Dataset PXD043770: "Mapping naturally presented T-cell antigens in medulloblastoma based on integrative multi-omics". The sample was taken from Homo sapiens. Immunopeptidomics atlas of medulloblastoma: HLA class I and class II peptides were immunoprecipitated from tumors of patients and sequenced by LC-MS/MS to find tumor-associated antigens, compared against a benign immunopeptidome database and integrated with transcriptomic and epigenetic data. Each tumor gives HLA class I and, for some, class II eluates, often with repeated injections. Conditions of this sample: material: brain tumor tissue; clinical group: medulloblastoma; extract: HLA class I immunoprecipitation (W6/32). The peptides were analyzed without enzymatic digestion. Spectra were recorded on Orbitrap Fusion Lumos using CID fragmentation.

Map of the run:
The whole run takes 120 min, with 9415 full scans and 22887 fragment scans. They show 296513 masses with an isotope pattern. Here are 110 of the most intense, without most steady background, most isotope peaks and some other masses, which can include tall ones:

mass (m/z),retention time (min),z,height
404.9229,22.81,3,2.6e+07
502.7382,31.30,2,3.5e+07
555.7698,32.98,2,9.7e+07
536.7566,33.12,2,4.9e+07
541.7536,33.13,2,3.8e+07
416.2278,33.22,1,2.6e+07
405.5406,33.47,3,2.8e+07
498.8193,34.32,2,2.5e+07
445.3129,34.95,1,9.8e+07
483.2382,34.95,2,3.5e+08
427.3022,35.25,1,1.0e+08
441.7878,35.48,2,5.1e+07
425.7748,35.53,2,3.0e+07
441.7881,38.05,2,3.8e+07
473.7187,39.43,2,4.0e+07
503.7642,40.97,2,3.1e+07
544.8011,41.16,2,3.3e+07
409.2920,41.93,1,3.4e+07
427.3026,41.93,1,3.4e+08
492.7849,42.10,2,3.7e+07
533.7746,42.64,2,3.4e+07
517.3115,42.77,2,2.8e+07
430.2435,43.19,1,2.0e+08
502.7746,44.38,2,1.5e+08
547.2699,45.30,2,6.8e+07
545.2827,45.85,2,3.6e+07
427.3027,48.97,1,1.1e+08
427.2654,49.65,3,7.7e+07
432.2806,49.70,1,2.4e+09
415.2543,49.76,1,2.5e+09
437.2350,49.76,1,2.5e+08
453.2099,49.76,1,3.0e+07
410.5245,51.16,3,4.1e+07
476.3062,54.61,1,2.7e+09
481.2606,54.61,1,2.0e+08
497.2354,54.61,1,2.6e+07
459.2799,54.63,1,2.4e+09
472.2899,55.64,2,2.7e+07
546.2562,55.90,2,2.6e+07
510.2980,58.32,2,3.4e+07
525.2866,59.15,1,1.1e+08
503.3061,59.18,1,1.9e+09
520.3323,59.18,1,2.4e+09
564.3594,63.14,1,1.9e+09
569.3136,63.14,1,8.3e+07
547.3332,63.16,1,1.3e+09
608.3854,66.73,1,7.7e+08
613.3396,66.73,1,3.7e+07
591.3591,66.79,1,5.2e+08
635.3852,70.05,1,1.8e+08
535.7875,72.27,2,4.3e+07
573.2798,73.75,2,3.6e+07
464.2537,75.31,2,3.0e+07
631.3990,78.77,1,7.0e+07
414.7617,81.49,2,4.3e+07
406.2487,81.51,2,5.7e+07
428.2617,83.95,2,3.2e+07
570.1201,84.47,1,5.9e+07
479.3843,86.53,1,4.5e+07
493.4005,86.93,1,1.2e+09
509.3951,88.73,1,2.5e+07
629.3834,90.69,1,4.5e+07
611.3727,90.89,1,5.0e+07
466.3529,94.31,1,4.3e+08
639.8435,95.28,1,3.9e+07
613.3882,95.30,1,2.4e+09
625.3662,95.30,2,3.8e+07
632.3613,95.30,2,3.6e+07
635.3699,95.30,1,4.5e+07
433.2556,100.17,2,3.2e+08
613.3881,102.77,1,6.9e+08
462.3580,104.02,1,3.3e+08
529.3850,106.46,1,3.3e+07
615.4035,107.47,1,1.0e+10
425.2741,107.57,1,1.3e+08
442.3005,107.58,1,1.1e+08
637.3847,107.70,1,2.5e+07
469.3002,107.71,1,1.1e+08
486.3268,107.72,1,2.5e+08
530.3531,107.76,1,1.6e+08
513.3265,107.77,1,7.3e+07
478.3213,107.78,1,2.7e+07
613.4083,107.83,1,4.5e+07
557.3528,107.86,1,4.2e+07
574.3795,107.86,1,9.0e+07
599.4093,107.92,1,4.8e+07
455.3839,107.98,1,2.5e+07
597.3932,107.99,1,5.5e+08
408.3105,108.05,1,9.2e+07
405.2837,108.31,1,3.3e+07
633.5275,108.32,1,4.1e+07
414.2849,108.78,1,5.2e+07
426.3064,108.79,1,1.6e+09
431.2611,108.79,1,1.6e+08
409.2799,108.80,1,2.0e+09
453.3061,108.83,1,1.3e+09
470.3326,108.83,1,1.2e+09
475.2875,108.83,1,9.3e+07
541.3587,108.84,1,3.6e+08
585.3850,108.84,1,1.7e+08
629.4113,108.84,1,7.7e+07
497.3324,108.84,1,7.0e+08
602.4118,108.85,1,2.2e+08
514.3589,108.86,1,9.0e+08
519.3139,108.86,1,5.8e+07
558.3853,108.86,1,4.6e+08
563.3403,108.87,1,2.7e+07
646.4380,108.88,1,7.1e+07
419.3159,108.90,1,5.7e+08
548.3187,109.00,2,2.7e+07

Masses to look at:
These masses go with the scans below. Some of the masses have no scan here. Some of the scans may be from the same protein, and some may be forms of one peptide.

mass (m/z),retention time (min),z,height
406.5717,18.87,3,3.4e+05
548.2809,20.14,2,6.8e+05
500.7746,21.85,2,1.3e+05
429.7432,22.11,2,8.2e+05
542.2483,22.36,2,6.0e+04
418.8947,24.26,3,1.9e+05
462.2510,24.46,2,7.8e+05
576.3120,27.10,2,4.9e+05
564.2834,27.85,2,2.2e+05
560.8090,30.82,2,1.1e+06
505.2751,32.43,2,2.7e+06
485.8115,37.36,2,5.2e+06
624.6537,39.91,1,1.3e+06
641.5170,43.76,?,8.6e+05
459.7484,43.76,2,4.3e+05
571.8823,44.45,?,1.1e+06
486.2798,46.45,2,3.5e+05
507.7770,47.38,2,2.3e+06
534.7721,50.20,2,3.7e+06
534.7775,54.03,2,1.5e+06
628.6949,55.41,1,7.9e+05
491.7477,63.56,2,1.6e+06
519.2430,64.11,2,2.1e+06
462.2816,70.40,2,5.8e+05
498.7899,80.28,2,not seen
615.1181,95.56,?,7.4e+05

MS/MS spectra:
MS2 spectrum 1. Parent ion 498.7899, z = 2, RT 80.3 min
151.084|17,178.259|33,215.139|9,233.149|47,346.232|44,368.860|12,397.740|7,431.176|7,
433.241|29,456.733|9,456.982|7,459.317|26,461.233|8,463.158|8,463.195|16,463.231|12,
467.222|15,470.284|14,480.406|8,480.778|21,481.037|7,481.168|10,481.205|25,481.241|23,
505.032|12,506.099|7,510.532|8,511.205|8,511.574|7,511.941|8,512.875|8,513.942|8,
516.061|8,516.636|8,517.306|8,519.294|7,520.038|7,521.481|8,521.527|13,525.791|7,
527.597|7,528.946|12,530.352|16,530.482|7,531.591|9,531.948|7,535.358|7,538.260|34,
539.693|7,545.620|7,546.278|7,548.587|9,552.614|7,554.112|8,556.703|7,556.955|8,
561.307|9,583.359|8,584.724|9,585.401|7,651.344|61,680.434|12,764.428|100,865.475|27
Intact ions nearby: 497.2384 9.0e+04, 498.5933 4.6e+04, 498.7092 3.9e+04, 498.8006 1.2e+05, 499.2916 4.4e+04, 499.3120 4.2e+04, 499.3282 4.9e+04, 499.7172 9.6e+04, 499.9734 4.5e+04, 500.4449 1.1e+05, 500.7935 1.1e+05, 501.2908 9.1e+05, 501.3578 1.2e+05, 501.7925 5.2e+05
Fragment matches:
233.149 → y2
346.232 → y3
459.317 → y4
530.352 → y5
467.222 → b5
538.260 → b6
651.344 → b7
764.428 → b8
865.475 → b9
215.139 → y2-H2O
680.434 → y7-H2O
Call: SPNPAALLTL (99%)
Protein: Dedicator of cytokinesis protein 6 (DOCK6, Q96HP0)

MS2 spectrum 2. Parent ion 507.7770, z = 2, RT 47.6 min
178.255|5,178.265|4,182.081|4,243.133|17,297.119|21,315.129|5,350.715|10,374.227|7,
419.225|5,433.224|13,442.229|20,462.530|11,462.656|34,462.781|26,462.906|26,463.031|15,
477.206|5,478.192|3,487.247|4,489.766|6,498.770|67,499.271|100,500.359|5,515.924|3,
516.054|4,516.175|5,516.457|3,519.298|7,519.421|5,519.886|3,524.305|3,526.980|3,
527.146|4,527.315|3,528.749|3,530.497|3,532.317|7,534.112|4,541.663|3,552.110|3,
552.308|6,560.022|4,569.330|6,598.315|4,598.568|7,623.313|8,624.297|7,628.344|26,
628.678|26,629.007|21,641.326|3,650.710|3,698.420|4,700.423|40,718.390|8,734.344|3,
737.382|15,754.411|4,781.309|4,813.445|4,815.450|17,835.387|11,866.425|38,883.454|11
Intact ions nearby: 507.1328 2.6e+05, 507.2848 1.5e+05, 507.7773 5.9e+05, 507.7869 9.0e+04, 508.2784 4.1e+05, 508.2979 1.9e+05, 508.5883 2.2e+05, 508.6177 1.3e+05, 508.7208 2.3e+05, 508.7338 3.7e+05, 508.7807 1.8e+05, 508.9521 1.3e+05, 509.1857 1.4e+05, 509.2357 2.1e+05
Fragment matches:
374.227 → y3
700.423 → y6
350.715 → y6^2
815.450 → y7
315.129 → b3
641.326 → b6
754.411 → b7
883.454 → b8
442.229 → b8^2
243.133 → y2-H2O
297.119 → b3-H2O
623.313 → b6-H2O
624.297 → b6-NH3
737.382 → b7-NH3
866.425 → b8-NH3
433.224 → b8-H2O^2
498.770 → precursor-H2O^2
569.330 → int(PTKLE)
Call: QADPTKLEL (99%)
Protein: Pre-mRNA-splicing factor SLU7 (SLU7, O95391)

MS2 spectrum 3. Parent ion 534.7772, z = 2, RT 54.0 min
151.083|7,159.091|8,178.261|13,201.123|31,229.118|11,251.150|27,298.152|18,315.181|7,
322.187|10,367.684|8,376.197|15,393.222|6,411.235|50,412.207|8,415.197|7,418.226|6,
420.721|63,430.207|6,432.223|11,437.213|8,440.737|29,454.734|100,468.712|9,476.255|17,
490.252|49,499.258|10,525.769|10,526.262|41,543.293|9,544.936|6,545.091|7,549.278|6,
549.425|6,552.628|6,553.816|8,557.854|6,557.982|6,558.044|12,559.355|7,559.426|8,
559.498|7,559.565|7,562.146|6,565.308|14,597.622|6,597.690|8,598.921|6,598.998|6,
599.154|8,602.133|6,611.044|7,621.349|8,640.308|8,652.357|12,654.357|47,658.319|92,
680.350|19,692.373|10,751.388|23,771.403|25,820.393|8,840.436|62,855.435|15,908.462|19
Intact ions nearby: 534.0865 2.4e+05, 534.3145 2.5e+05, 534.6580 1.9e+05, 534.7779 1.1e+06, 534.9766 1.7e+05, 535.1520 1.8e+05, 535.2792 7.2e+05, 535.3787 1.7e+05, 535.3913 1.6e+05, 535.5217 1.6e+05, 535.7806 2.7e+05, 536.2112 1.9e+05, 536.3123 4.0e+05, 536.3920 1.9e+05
Fragment matches:
298.152 → y3
411.235 → y4
526.262 → y5
654.357 → y6
840.436 → y7
420.721 → y7^2
229.118 → b2
415.197 → b3
543.293 → b4
658.319 → b5
771.403 → b6
908.462 → b7
454.734 → b7^2
490.252 → b8^2
393.222 → y4-H2O
412.207 → y7-NH3^2
640.308 → b5-H2O
201.123 → a2
525.769 → precursor-H2O^2
251.150 → int(LH)
315.181 → int(WK)
322.187 → int(LHA)
430.207 → int(WKD)
437.213 → int(DLHA)
159.091 → W immonium
Call: DIWKDLHAA (99%)
Protein: Amyloid beta precursor protein binding family B member 2 (APBB2, Q92870)

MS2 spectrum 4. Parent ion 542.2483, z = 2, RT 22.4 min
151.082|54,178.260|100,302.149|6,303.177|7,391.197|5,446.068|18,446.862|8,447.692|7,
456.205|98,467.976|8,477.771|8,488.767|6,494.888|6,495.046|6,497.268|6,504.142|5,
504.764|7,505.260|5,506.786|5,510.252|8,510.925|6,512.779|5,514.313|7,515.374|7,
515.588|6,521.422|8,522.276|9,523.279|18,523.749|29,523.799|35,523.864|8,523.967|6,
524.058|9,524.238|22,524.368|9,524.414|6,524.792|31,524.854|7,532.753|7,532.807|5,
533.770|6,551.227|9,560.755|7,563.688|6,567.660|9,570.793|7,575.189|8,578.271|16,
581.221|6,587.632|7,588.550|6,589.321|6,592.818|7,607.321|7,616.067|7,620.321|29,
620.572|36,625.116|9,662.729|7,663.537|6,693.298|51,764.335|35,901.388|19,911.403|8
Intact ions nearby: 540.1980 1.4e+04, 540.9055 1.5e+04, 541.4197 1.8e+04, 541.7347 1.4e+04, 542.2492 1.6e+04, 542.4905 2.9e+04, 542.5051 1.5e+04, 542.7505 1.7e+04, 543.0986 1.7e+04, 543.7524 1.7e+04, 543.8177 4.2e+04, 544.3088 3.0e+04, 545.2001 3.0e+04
Fragment matches:
303.177 → y2
578.271 → y4
693.298 → y5
764.335 → y6
911.403 → y7
456.205 → y7^2
391.197 → b4
447.692 → y7-NH3^2
302.149 → b3-H2O
510.252 → precursor-CH4SO^2
Call: ATFADM[+15.9949]QQR (99%)
Protein: Zinc finger E-box-binding homeobox 2 (ZEB2, O60315)

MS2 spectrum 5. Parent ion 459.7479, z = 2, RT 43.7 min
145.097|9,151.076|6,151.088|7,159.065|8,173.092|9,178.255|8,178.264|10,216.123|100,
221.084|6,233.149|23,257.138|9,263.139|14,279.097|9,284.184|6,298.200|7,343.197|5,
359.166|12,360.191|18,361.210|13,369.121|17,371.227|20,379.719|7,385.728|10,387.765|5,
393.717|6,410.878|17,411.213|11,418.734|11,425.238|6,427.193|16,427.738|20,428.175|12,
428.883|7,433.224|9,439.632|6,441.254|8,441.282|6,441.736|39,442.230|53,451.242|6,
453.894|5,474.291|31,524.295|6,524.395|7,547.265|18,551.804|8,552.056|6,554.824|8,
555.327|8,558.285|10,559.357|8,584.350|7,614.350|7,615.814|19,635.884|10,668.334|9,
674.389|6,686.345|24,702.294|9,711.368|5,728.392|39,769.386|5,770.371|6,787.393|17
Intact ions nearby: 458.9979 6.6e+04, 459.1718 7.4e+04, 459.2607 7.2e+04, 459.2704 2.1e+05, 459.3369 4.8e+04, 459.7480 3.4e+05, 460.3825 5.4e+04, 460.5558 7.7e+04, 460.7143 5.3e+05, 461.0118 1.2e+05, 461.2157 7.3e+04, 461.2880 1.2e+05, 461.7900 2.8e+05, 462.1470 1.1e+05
Fragment matches:
233.149 → y2
361.210 → y3
474.291 → y4
173.092 → b2
558.285 → b6
686.345 → b7
787.393 → b8
343.197 → y3-H2O
614.350 → y6-H2O
728.392 → y7-H2O
427.193 → b5-H2O
428.175 → b5-NH3
668.334 → b7-H2O
769.386 → b8-H2O
770.371 → b8-NH3
145.097 → a2
Call: TANGTLQTL (98%)
Protein: Sterol regulatory element-binding protein 2 (SREBF2, Q12772)

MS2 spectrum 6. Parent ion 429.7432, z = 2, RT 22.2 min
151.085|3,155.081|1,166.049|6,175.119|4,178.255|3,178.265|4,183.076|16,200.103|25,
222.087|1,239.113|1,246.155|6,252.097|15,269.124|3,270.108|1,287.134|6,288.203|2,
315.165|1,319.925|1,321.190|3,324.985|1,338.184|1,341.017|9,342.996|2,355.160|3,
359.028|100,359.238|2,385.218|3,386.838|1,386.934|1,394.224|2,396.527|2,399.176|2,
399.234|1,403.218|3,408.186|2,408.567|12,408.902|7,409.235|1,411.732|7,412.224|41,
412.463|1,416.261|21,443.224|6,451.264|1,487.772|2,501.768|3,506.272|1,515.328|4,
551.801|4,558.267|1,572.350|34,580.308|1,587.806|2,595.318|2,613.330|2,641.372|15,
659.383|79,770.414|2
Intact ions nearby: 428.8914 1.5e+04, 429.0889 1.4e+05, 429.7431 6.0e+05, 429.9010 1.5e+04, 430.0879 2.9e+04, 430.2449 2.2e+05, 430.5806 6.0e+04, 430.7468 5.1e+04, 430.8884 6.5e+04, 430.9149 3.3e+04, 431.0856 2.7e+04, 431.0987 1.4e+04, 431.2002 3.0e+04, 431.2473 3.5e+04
Fragment matches:
175.119 → y1
246.155 → y2
359.238 → y3
416.261 → y4
515.328 → y5
572.350 → y6
659.383 → y7
394.224 → y8^2
200.103 → b2
287.134 → b3
443.224 → b5
613.330 → b7
399.234 → y4-NH3
641.372 → y7-H2O
321.190 → y7-H2O^2
770.414 → y8-NH3
385.218 → y8-H2O^2
183.076 → b2-NH3
269.124 → b3-H2O
270.108 → b3-NH3
595.318 → b7-H2O
Call: AQSGVGLAR (99%)
Protein: Transcription factor COE3 (EBF3, Q9H4W6) (or a close relative)

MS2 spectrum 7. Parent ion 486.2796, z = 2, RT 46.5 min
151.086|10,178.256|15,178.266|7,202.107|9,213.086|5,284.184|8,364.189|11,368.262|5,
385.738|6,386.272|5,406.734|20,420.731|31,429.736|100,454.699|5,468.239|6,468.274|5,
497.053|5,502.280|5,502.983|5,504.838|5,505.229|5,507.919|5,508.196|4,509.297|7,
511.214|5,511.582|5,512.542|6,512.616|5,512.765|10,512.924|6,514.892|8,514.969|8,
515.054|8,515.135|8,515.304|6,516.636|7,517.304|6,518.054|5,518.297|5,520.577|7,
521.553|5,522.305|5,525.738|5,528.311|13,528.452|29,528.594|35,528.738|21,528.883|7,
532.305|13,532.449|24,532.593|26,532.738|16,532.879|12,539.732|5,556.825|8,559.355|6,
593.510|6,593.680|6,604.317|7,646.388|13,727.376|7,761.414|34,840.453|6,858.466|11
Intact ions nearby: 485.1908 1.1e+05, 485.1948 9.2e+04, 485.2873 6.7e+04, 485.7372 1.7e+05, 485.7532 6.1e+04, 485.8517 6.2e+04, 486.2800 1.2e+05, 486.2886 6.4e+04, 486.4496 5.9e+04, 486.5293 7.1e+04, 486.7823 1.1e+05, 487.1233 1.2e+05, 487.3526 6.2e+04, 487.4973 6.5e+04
Fragment matches:
559.355 → y5
646.388 → y6
761.414 → y7
858.466 → y8
429.736 → y8^2
727.376 → b7
364.189 → b7^2
840.453 → b8
420.731 → b8^2
Call: LPDSSRALL (95%) / IPDKTERL (5%)
Protein: Proteinase-activated receptor 4 (F2RL3, Q96RI0)

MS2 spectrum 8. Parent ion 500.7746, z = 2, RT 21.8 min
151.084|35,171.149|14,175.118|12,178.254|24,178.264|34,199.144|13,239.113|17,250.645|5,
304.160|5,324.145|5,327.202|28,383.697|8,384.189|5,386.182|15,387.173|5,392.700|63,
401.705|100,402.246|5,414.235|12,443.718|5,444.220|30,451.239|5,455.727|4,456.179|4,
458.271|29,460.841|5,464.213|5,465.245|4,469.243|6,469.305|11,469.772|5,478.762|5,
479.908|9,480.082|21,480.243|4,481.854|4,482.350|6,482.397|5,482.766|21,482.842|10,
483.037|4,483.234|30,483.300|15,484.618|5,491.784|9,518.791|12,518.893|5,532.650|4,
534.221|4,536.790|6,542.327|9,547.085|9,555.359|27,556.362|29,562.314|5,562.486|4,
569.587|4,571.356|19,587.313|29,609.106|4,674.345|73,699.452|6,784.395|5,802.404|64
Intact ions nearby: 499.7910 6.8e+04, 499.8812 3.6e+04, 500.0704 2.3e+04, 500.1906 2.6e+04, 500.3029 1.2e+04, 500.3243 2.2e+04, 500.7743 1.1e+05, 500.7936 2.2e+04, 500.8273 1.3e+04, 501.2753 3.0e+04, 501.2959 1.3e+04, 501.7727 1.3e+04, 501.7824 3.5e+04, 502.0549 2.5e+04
Fragment matches:
175.118 → y1
304.160 → y2
250.645 → y4^2
587.313 → y5
674.345 → y6
802.404 → y7
401.705 → y7^2
451.239 → y8^2
199.144 → b2
327.202 → b3
414.235 → b4
784.395 → y7-H2O
392.700 → y7-H2O^2
171.149 → a2
Call: VVQSSPVER (99%)
Protein: Nucleoprotein TPR (TPR, P12270)
Apparently also in the isolation window: ATQKLPVSR [z=2] - y4 458.271, b5 542.327, y5 571.356, y6 699.452

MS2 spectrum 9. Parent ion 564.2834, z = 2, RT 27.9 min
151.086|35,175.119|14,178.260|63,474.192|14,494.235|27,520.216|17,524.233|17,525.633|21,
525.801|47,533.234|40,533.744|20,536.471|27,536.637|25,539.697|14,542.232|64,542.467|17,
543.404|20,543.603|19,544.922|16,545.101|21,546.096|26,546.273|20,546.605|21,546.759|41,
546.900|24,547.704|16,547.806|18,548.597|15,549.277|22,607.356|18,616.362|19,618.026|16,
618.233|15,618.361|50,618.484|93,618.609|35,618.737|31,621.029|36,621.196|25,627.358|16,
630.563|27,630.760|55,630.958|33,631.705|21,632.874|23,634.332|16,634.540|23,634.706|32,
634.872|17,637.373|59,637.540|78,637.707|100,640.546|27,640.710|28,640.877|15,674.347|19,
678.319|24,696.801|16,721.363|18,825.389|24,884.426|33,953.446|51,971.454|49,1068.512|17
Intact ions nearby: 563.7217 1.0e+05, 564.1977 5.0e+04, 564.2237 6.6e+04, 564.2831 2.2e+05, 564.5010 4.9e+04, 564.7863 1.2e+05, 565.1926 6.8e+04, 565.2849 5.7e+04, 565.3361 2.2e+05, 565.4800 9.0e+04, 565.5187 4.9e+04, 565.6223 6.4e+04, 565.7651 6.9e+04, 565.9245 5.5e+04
Fragment matches:
175.119 → y1
634.332 → y5
721.363 → y6
884.426 → y7
971.454 → y8
494.235 → b4
678.319 → b6
825.389 → b7
953.446 → b8
Call: RSYSPSFQR (90%)
Protein: Rho GTPase-activating protein 23 (ARHGAP23, Q9P227)

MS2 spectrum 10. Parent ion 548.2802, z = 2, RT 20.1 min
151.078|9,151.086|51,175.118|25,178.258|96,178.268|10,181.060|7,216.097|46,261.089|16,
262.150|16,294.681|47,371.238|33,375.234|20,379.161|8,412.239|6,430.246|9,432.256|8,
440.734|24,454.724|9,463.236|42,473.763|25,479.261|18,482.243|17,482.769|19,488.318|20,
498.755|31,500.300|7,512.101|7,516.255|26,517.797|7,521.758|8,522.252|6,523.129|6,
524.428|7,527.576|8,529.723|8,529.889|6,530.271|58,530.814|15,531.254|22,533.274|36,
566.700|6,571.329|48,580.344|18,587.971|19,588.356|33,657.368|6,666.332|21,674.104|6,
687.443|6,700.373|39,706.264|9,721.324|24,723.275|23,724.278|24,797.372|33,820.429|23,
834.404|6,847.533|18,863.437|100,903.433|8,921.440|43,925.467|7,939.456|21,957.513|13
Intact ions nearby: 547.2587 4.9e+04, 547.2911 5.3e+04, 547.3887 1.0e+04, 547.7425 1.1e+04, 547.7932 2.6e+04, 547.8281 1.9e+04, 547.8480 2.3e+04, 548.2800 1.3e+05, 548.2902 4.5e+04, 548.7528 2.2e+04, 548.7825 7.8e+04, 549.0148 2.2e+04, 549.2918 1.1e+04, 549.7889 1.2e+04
Fragment matches:
175.118 → y1
262.150 → y2
375.234 → y3
588.356 → y5
294.681 → y5^2
440.734 → y7^2
216.097 → b2
379.161 → b3
721.324 → b6
834.404 → b7
921.440 → b8
571.329 → y5-NH3
700.373 → y6-NH3
863.437 → y7-NH3
903.433 → b8-H2O
Call: SQYEGRISR (99%)
Protein: Nucleoprotein TPR (TPR, P12270)

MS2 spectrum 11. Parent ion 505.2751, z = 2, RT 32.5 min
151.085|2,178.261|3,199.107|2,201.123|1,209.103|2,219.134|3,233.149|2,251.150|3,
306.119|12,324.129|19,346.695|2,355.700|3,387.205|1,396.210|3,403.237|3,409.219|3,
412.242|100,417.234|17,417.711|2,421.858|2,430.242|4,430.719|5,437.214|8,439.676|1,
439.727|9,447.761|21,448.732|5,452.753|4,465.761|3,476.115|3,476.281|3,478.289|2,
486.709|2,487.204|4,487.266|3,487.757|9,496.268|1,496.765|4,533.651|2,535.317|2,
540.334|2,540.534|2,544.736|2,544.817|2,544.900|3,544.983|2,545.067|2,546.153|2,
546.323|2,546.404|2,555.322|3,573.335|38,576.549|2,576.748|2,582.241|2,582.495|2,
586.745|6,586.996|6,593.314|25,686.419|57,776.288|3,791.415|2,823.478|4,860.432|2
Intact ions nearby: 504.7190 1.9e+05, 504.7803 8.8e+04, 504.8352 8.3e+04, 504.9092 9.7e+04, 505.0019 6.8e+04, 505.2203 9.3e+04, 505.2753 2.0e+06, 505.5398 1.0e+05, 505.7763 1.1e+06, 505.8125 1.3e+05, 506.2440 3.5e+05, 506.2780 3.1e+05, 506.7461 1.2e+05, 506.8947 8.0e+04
Fragment matches:
219.134 → y2
417.234 → y4
573.335 → y5
686.419 → y6
823.478 → y7
412.242 → y7^2
447.761 → y8^2
324.129 → b3
437.214 → b4
593.314 → b5
791.415 → b7
396.210 → b7^2
439.727 → b8^2
201.123 → y2-H2O
555.322 → y5-H2O
403.237 → y7-H2O^2
306.119 → b3-H2O
387.205 → b7-H2O^2
860.432 → b8-H2O
430.719 → b8-H2O^2
409.219 → a4
496.268 → precursor-H2O^2
496.765 → precursor-NH3^2
199.107 → int(PT)
209.103 → int(AH)
251.150 → int(HL)
478.289 → int(AHLR)
Call: DAHLRPTSL (99%)
Protein: 182 kDa tankyrase-1-binding protein (TNKS1BP1, Q9C0C2)

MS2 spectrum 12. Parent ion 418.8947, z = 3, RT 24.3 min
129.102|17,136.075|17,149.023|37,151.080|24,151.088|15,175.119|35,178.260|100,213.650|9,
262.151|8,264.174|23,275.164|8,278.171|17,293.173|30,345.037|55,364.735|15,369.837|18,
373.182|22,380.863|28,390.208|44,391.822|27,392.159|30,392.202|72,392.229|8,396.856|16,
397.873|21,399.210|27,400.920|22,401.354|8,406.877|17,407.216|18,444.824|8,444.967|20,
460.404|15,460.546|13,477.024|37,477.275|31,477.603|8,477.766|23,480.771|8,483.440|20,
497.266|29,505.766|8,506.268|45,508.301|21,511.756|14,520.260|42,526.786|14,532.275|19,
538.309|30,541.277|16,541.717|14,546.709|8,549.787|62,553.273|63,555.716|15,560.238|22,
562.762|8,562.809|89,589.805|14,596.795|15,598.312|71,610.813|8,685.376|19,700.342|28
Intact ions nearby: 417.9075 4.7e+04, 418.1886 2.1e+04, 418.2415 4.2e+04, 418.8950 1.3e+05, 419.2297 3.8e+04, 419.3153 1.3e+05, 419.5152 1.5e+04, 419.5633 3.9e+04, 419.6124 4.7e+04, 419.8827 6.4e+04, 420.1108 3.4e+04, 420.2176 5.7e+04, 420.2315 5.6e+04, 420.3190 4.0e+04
Fragment matches:
175.119 → y1
262.151 → y2
390.208 → y3
553.273 → y4
700.342 → y5
549.787 → y8^2
213.650 → b3^2
278.171 → b4^2
497.266 → b7^2
373.182 → y3-NH3
541.277 → y8-NH3^2
538.309 → b4-NH3
685.376 → b5-NH3
136.075 → Y immonium
Call: RIREFYQSR (99%)
Protein: Polycomb group RING finger protein 1 (PCGF1, Q9BSM1)

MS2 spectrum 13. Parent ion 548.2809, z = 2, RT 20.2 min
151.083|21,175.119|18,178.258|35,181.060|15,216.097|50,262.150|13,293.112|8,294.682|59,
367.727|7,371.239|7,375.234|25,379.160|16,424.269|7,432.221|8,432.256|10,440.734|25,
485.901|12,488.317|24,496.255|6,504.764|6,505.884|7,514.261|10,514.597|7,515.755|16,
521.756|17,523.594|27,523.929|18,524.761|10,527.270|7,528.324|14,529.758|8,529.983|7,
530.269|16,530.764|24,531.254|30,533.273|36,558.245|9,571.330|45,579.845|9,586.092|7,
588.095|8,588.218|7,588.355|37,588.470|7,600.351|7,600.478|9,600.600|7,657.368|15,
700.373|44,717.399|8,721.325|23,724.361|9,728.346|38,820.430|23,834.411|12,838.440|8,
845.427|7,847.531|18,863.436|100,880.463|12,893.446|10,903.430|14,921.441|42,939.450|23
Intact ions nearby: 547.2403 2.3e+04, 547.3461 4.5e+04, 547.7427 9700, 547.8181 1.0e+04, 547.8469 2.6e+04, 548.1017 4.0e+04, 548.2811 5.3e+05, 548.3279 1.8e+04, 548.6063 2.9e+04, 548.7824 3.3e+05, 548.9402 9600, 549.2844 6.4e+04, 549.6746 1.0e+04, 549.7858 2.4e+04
The same precursor as scan 10 and at about the same time. The peaks in common include scan 10's b7, b8, y1, y2, y3, y5, y5^2 and y7^2.
Fragment matches:
175.119 → y1
262.150 → y2
375.234 → y3
588.355 → y5
294.682 → y5^2
717.399 → y6
880.463 → y7
440.734 → y7^2
504.764 → y8^2
216.097 → b2
379.160 → b3
721.325 → b6
834.411 → b7
921.441 → b8
571.330 → y5-NH3
700.373 → y6-NH3
863.436 → y7-NH3
432.221 → y7-NH3^2
496.255 → y8-NH3^2
903.430 → b8-H2O
893.446 → a8
293.112 → int(YE)
Call: SQYEGRISR (99%)
Protein: Nucleoprotein TPR (TPR, P12270)

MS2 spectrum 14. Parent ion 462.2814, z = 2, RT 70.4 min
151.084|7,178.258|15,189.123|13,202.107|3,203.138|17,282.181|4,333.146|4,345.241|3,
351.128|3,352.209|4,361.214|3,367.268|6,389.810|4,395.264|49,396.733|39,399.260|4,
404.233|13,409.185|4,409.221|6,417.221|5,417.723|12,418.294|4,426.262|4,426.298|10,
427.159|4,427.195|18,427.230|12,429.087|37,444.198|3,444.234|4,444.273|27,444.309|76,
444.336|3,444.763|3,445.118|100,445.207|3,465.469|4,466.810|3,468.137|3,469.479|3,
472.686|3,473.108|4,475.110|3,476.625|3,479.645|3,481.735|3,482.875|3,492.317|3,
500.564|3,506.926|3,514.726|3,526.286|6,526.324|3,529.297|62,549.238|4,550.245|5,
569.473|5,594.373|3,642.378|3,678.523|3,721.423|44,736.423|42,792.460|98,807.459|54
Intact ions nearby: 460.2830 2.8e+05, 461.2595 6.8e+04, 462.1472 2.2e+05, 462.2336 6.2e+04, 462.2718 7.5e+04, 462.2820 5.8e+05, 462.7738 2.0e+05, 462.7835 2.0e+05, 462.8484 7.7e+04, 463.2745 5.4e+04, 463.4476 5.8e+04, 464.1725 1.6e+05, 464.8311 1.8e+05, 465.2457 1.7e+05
Fragment matches:
203.138 → y2
529.297 → y5
642.378 → y6
282.181 → b3
395.264 → b4
492.317 → b5
721.423 → b7
792.460 → b8
367.268 → a4
Call: LPALPTQAL (99%)
Protein: FERM domain-containing protein 4A (FRMD4A, Q9P2Q2)

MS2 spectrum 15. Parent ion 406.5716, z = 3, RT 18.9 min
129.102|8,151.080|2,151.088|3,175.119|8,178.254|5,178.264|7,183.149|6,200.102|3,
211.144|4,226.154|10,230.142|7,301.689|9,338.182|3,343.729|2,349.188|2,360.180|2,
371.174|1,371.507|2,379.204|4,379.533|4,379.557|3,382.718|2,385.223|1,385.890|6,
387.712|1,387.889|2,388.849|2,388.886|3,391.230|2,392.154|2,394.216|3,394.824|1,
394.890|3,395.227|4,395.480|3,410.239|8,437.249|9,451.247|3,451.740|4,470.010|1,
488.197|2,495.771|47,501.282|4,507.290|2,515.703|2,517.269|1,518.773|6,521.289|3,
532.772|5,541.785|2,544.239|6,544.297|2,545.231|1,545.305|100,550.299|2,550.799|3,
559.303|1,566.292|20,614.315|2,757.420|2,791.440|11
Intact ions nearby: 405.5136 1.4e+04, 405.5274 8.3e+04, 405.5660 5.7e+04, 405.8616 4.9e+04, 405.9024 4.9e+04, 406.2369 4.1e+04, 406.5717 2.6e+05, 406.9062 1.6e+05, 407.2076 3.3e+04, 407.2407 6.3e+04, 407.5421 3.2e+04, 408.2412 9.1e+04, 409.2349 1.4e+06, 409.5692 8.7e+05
Fragment matches:
175.119 → y1
338.182 → y2
437.249 → y3
566.292 → y4
791.440 → y6
495.771 → y8^2
545.305 → y9^2
391.230 → b7^2
387.712 → y6-NH3^2
451.247 → y7-H2O^2
451.740 → y7-NH3^2
211.144 → b2-NH3
410.239 → b4-NH3
507.290 → b5-NH3
382.718 → b7-NH3^2
200.102 → int(AQ)
226.154 → int(PK)
Call: KVAQPKEVYR (99%)
Protein: Heterogeneous nuclear ribonucleoprotein D-like (HNRNPDL, O14979)

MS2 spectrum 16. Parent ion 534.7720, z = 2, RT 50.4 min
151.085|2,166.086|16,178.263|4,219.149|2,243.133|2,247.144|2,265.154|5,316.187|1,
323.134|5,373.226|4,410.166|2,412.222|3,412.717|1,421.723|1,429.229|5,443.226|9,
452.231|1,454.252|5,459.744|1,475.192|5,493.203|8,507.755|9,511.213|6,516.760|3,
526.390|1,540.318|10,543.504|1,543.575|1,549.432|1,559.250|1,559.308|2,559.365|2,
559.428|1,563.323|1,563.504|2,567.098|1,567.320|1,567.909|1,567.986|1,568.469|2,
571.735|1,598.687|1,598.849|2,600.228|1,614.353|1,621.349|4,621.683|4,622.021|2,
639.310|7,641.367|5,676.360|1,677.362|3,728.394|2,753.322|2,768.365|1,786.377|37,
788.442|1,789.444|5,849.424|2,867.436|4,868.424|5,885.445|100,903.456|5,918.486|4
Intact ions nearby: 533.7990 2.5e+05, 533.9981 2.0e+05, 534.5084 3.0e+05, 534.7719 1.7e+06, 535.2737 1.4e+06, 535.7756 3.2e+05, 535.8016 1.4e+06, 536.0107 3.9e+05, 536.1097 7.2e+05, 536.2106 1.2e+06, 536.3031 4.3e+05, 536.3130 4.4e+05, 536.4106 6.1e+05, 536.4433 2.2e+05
Fragment matches:
166.086 → y1
265.154 → y2
412.222 → y3
540.318 → y4
641.367 → y5
728.394 → y6
421.723 → y7^2
903.456 → b8
452.231 → b8^2
247.144 → y2-H2O
412.717 → y7-H2O^2
323.134 → b3-H2O
410.166 → b4-H2O
511.213 → b5-H2O
639.310 → b6-H2O
786.377 → b7-H2O
885.445 → b8-H2O
443.226 → b8-H2O^2
Call: EPNSTKFVF (99%)
Protein: SWI/SNF-related matrix-associated actin-dependent regulator of chromatin subfamily A member 5 (SMARCA5, O60264)

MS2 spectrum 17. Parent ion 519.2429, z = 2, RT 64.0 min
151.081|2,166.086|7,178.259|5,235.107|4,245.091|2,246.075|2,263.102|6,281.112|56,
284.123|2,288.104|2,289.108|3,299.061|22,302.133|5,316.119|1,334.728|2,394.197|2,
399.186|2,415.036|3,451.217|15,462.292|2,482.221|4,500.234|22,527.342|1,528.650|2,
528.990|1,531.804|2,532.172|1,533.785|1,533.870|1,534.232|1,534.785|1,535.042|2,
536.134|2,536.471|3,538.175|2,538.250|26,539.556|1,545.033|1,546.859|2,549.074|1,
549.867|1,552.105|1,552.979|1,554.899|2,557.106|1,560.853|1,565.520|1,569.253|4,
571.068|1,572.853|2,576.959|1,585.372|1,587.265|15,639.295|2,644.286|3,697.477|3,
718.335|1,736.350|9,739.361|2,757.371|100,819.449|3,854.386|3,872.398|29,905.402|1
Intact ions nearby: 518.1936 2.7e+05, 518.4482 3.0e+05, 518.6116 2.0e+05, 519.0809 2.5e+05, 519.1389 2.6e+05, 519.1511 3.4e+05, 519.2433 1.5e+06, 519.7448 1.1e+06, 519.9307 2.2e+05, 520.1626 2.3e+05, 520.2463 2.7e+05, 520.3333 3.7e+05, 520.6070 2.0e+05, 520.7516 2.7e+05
Fragment matches:
166.086 → y1
281.112 → y2
394.197 → y3
451.217 → y4
538.250 → y5
639.295 → y6
736.350 → y7
302.133 → b3
399.186 → b4
500.234 → b5
587.265 → b6
644.286 → b7
757.371 → b8
872.398 → b9
263.102 → y2-H2O
718.335 → y7-H2O
284.123 → b3-H2O
482.221 → b5-H2O
569.253 → b6-H2O
739.361 → b8-H2O
854.386 → b9-H2O
Call: VSDPTSGLDF (99%)
Protein: DENN domain-containing protein 1B (DENND1B, Q6P3S1)

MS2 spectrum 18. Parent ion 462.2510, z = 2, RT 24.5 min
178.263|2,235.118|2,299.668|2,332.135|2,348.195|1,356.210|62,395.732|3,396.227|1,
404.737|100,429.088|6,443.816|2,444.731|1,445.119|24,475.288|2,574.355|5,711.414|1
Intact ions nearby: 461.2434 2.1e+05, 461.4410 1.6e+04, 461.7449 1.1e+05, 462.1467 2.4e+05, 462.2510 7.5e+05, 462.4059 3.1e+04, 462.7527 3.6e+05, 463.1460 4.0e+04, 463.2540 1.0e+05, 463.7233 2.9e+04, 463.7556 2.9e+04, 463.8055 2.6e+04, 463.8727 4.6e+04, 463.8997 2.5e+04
Fragment matches:
475.288 → y4
574.355 → y5
711.414 → y6
356.210 → y6^2
404.737 → y7^2
395.732 → y7-H2O^2
396.227 → y7-NH3^2
332.135 → b3-H2O
235.118 → int(PH)
Call: DPHVKTNL (95%)
Protein: U5 small nuclear ribonucleoprotein 200 kDa helicase (SNRNP200, O75643)

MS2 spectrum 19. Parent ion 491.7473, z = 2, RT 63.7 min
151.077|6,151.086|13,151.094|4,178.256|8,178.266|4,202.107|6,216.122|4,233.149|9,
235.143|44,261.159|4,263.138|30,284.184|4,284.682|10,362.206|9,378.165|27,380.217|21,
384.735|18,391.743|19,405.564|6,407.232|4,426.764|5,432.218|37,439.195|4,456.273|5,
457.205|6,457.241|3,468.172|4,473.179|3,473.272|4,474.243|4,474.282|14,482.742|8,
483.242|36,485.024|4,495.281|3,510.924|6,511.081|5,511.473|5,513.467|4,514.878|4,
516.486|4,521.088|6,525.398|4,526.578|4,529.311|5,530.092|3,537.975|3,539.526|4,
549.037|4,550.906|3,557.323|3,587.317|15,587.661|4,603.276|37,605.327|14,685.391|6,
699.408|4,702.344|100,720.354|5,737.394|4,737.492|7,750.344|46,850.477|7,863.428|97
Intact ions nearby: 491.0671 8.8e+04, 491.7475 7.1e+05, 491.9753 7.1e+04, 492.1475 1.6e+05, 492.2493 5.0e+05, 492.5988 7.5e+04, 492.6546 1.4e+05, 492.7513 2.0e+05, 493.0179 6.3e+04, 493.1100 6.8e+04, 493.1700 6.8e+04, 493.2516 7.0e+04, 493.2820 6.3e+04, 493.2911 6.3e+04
Fragment matches:
233.149 → y2
380.217 → y3
605.327 → y5
720.354 → y6
263.138 → b2
378.165 → b3
603.276 → b5
750.344 → b6
863.428 → b7
362.206 → y3-H2O
587.317 → y5-H2O
702.344 → y6-H2O
457.205 → b4-H2O
235.143 → a2
482.742 → precursor-H2O^2
261.159 → int(FL)
Call: YVDPQFLT (85%)
Protein: E3 ubiquitin-protein ligase Praja-1 (PJA1, Q8NG27) (or a close relative)

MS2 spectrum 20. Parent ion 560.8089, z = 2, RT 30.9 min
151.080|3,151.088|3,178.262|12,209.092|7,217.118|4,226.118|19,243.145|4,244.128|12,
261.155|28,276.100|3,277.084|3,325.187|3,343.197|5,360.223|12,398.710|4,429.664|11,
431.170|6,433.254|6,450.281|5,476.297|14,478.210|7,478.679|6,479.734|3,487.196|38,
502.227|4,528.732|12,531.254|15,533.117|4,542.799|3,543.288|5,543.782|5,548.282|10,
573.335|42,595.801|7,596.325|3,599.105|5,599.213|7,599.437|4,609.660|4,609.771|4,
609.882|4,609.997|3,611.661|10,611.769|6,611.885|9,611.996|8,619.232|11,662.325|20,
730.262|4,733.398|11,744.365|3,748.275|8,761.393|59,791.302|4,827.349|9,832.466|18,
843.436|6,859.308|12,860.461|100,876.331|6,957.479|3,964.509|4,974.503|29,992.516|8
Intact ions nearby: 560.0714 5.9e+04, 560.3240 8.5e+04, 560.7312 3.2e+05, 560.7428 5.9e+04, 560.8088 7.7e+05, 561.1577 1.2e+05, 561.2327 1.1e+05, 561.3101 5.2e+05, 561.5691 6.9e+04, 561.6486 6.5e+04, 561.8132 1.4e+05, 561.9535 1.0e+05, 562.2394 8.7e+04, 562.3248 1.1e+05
Fragment matches:
261.155 → y2
360.223 → y3
573.335 → y5
964.509 → y8
433.254 → b3
548.282 → b4
662.325 → b5
761.393 → b6
860.461 → b7
974.503 → b8
243.145 → y2-H2O
244.128 → y2-NH3
343.197 → y3-NH3
531.254 → b4-NH3
744.365 → b6-NH3
843.436 → b7-NH3
957.479 → b8-NH3
733.398 → a6
832.466 → a7
Call: RYLDNVVNK (99%)
Protein: TBC1 domain family member 9B (TBC1D9B, Q66K14)
Apparently also in the isolation window: FPQEGMHQM[+15.9949] [z=2] - y3 431.170, b4 502.227, y5 619.232, y6 748.275, b7 827.349, y7 876.331

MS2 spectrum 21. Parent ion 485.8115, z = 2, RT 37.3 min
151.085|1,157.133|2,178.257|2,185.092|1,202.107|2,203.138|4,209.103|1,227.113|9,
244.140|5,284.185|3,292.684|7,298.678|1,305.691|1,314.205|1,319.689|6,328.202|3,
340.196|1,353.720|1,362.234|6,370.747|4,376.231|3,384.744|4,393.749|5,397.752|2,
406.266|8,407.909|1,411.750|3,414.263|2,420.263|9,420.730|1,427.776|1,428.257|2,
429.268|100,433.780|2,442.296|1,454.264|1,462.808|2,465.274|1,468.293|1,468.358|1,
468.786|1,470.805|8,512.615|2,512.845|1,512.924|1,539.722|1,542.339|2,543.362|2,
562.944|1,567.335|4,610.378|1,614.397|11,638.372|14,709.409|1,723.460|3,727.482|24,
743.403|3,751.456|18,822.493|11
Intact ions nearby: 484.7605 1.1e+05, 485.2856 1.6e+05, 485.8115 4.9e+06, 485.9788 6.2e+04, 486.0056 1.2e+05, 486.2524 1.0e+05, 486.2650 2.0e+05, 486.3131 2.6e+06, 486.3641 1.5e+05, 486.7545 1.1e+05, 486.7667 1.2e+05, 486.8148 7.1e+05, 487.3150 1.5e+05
Fragment matches:
203.138 → y2
543.362 → y5
614.397 → y6
727.482 → y7
442.296 → y8^2
244.140 → b2
428.257 → b4
292.684 → b5^2
328.202 → b6^2
384.744 → b7^2
420.263 → b8^2
433.780 → y8-NH3^2
227.113 → b2-NH3
340.196 → b3-NH3
567.335 → b5-NH3
638.372 → b6-NH3
319.689 → b6-NH3^2
751.456 → b7-NH3
376.231 → b7-NH3^2
822.493 → b8-NH3
411.750 → b8-NH3^2
Call: SRIARALAL (99%)
Protein: CCN family member 1 (CCN1, O00622)

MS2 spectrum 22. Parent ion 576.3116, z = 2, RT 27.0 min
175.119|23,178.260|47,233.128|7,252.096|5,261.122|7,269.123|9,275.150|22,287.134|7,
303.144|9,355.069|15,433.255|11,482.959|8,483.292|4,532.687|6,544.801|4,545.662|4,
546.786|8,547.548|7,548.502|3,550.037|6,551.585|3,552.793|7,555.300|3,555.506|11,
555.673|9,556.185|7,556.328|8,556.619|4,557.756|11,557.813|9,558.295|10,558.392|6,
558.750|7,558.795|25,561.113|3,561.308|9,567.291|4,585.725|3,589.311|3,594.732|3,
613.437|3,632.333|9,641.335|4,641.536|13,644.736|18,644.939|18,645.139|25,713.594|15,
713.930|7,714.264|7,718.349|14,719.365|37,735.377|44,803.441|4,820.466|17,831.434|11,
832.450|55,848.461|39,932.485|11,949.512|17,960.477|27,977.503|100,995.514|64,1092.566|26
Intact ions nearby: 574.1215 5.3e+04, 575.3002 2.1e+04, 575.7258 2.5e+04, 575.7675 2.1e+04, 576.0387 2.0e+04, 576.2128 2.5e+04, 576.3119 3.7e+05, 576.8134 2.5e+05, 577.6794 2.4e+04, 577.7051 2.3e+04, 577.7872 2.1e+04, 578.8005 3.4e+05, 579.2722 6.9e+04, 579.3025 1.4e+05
Fragment matches:
175.119 → y1
632.333 → y5
719.365 → y6
832.450 → y7
995.514 → y8
433.255 → b3
735.377 → b6
848.461 → b7
977.503 → b8
287.134 → y2-NH3
303.144 → b2-NH3
589.311 → b5-H2O
718.349 → b6-NH3
831.434 → b7-NH3
960.477 → b8-NH3
820.466 → a7
949.512 → a8
Call: RYISSQIER (99%)
Protein: U5 small nuclear ribonucleoprotein 200 kDa helicase (SNRNP200, O75643)

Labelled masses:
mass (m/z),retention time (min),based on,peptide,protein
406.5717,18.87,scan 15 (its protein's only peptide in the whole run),KVAQPKEVYR,HNRNPDL (rests on one peptide)
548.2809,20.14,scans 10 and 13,SQYEGRISR,TPR
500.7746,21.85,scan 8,VVQSSPVER,TPR
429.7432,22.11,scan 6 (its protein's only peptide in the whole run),AQSGVGLAR,EBF3 (or a close relative) (rests on one peptide)
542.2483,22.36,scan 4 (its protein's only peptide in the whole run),ATFADM[+15.9949]QQR,ZEB2 (rests on one peptide)
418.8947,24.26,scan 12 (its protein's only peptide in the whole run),RIREFYQSR,PCGF1 (rests on one peptide)
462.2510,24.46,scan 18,DPHVKTNL,SNRNP200
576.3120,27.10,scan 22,RYISSQIER,SNRNP200
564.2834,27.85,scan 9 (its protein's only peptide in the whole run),RSYSPSFQR,ARHGAP23 (rests on one peptide)
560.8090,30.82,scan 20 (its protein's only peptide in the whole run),RYLDNVVNK,TBC1D9B (rests on one peptide)
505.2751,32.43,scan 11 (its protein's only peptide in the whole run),DAHLRPTSL,TNKS1BP1 (rests on one peptide)
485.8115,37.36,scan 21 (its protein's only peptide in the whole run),SRIARALAL,CCN1 (rests on one peptide)
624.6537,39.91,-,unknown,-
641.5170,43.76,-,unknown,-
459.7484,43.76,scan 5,TANGTLQTL,SREBF2
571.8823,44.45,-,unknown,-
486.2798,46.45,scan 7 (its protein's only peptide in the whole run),LPDSSRALL,F2RL3 (rests on one peptide)
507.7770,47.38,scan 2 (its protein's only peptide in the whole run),QADPTKLEL,SLU7 (rests on one peptide)
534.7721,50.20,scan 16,EPNSTKFVF,SMARCA5
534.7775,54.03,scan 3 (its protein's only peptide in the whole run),DIWKDLHAA,APBB2 (rests on one peptide)
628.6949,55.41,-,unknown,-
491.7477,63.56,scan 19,YVDPQFLT,PJA1 (or a close relative)
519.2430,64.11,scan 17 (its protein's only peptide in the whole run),VSDPTSGLDF,DENND1B (rests on one peptide)
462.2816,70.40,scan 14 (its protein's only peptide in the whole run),LPALPTQAL,FRMD4A (rests on one peptide)
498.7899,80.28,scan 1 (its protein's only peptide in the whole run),SPNPAALLTL,DOCK6 (rests on one peptide)
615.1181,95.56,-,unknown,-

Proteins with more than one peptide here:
- Scans 8, 10 and 13: 2 peptides of Nucleoprotein TPR (TPR, P12270). These scans cover residues 1604-1612 and 1800-1808 of its 2363 residues.
- Scans 18 and 22: 2 peptides of U5 small nuclear ribonucleoprotein 200 kDa helicase (SNRNP200, O75643). These scans cover residues 1475-1483 and 1886-1893 of its 2136 residues.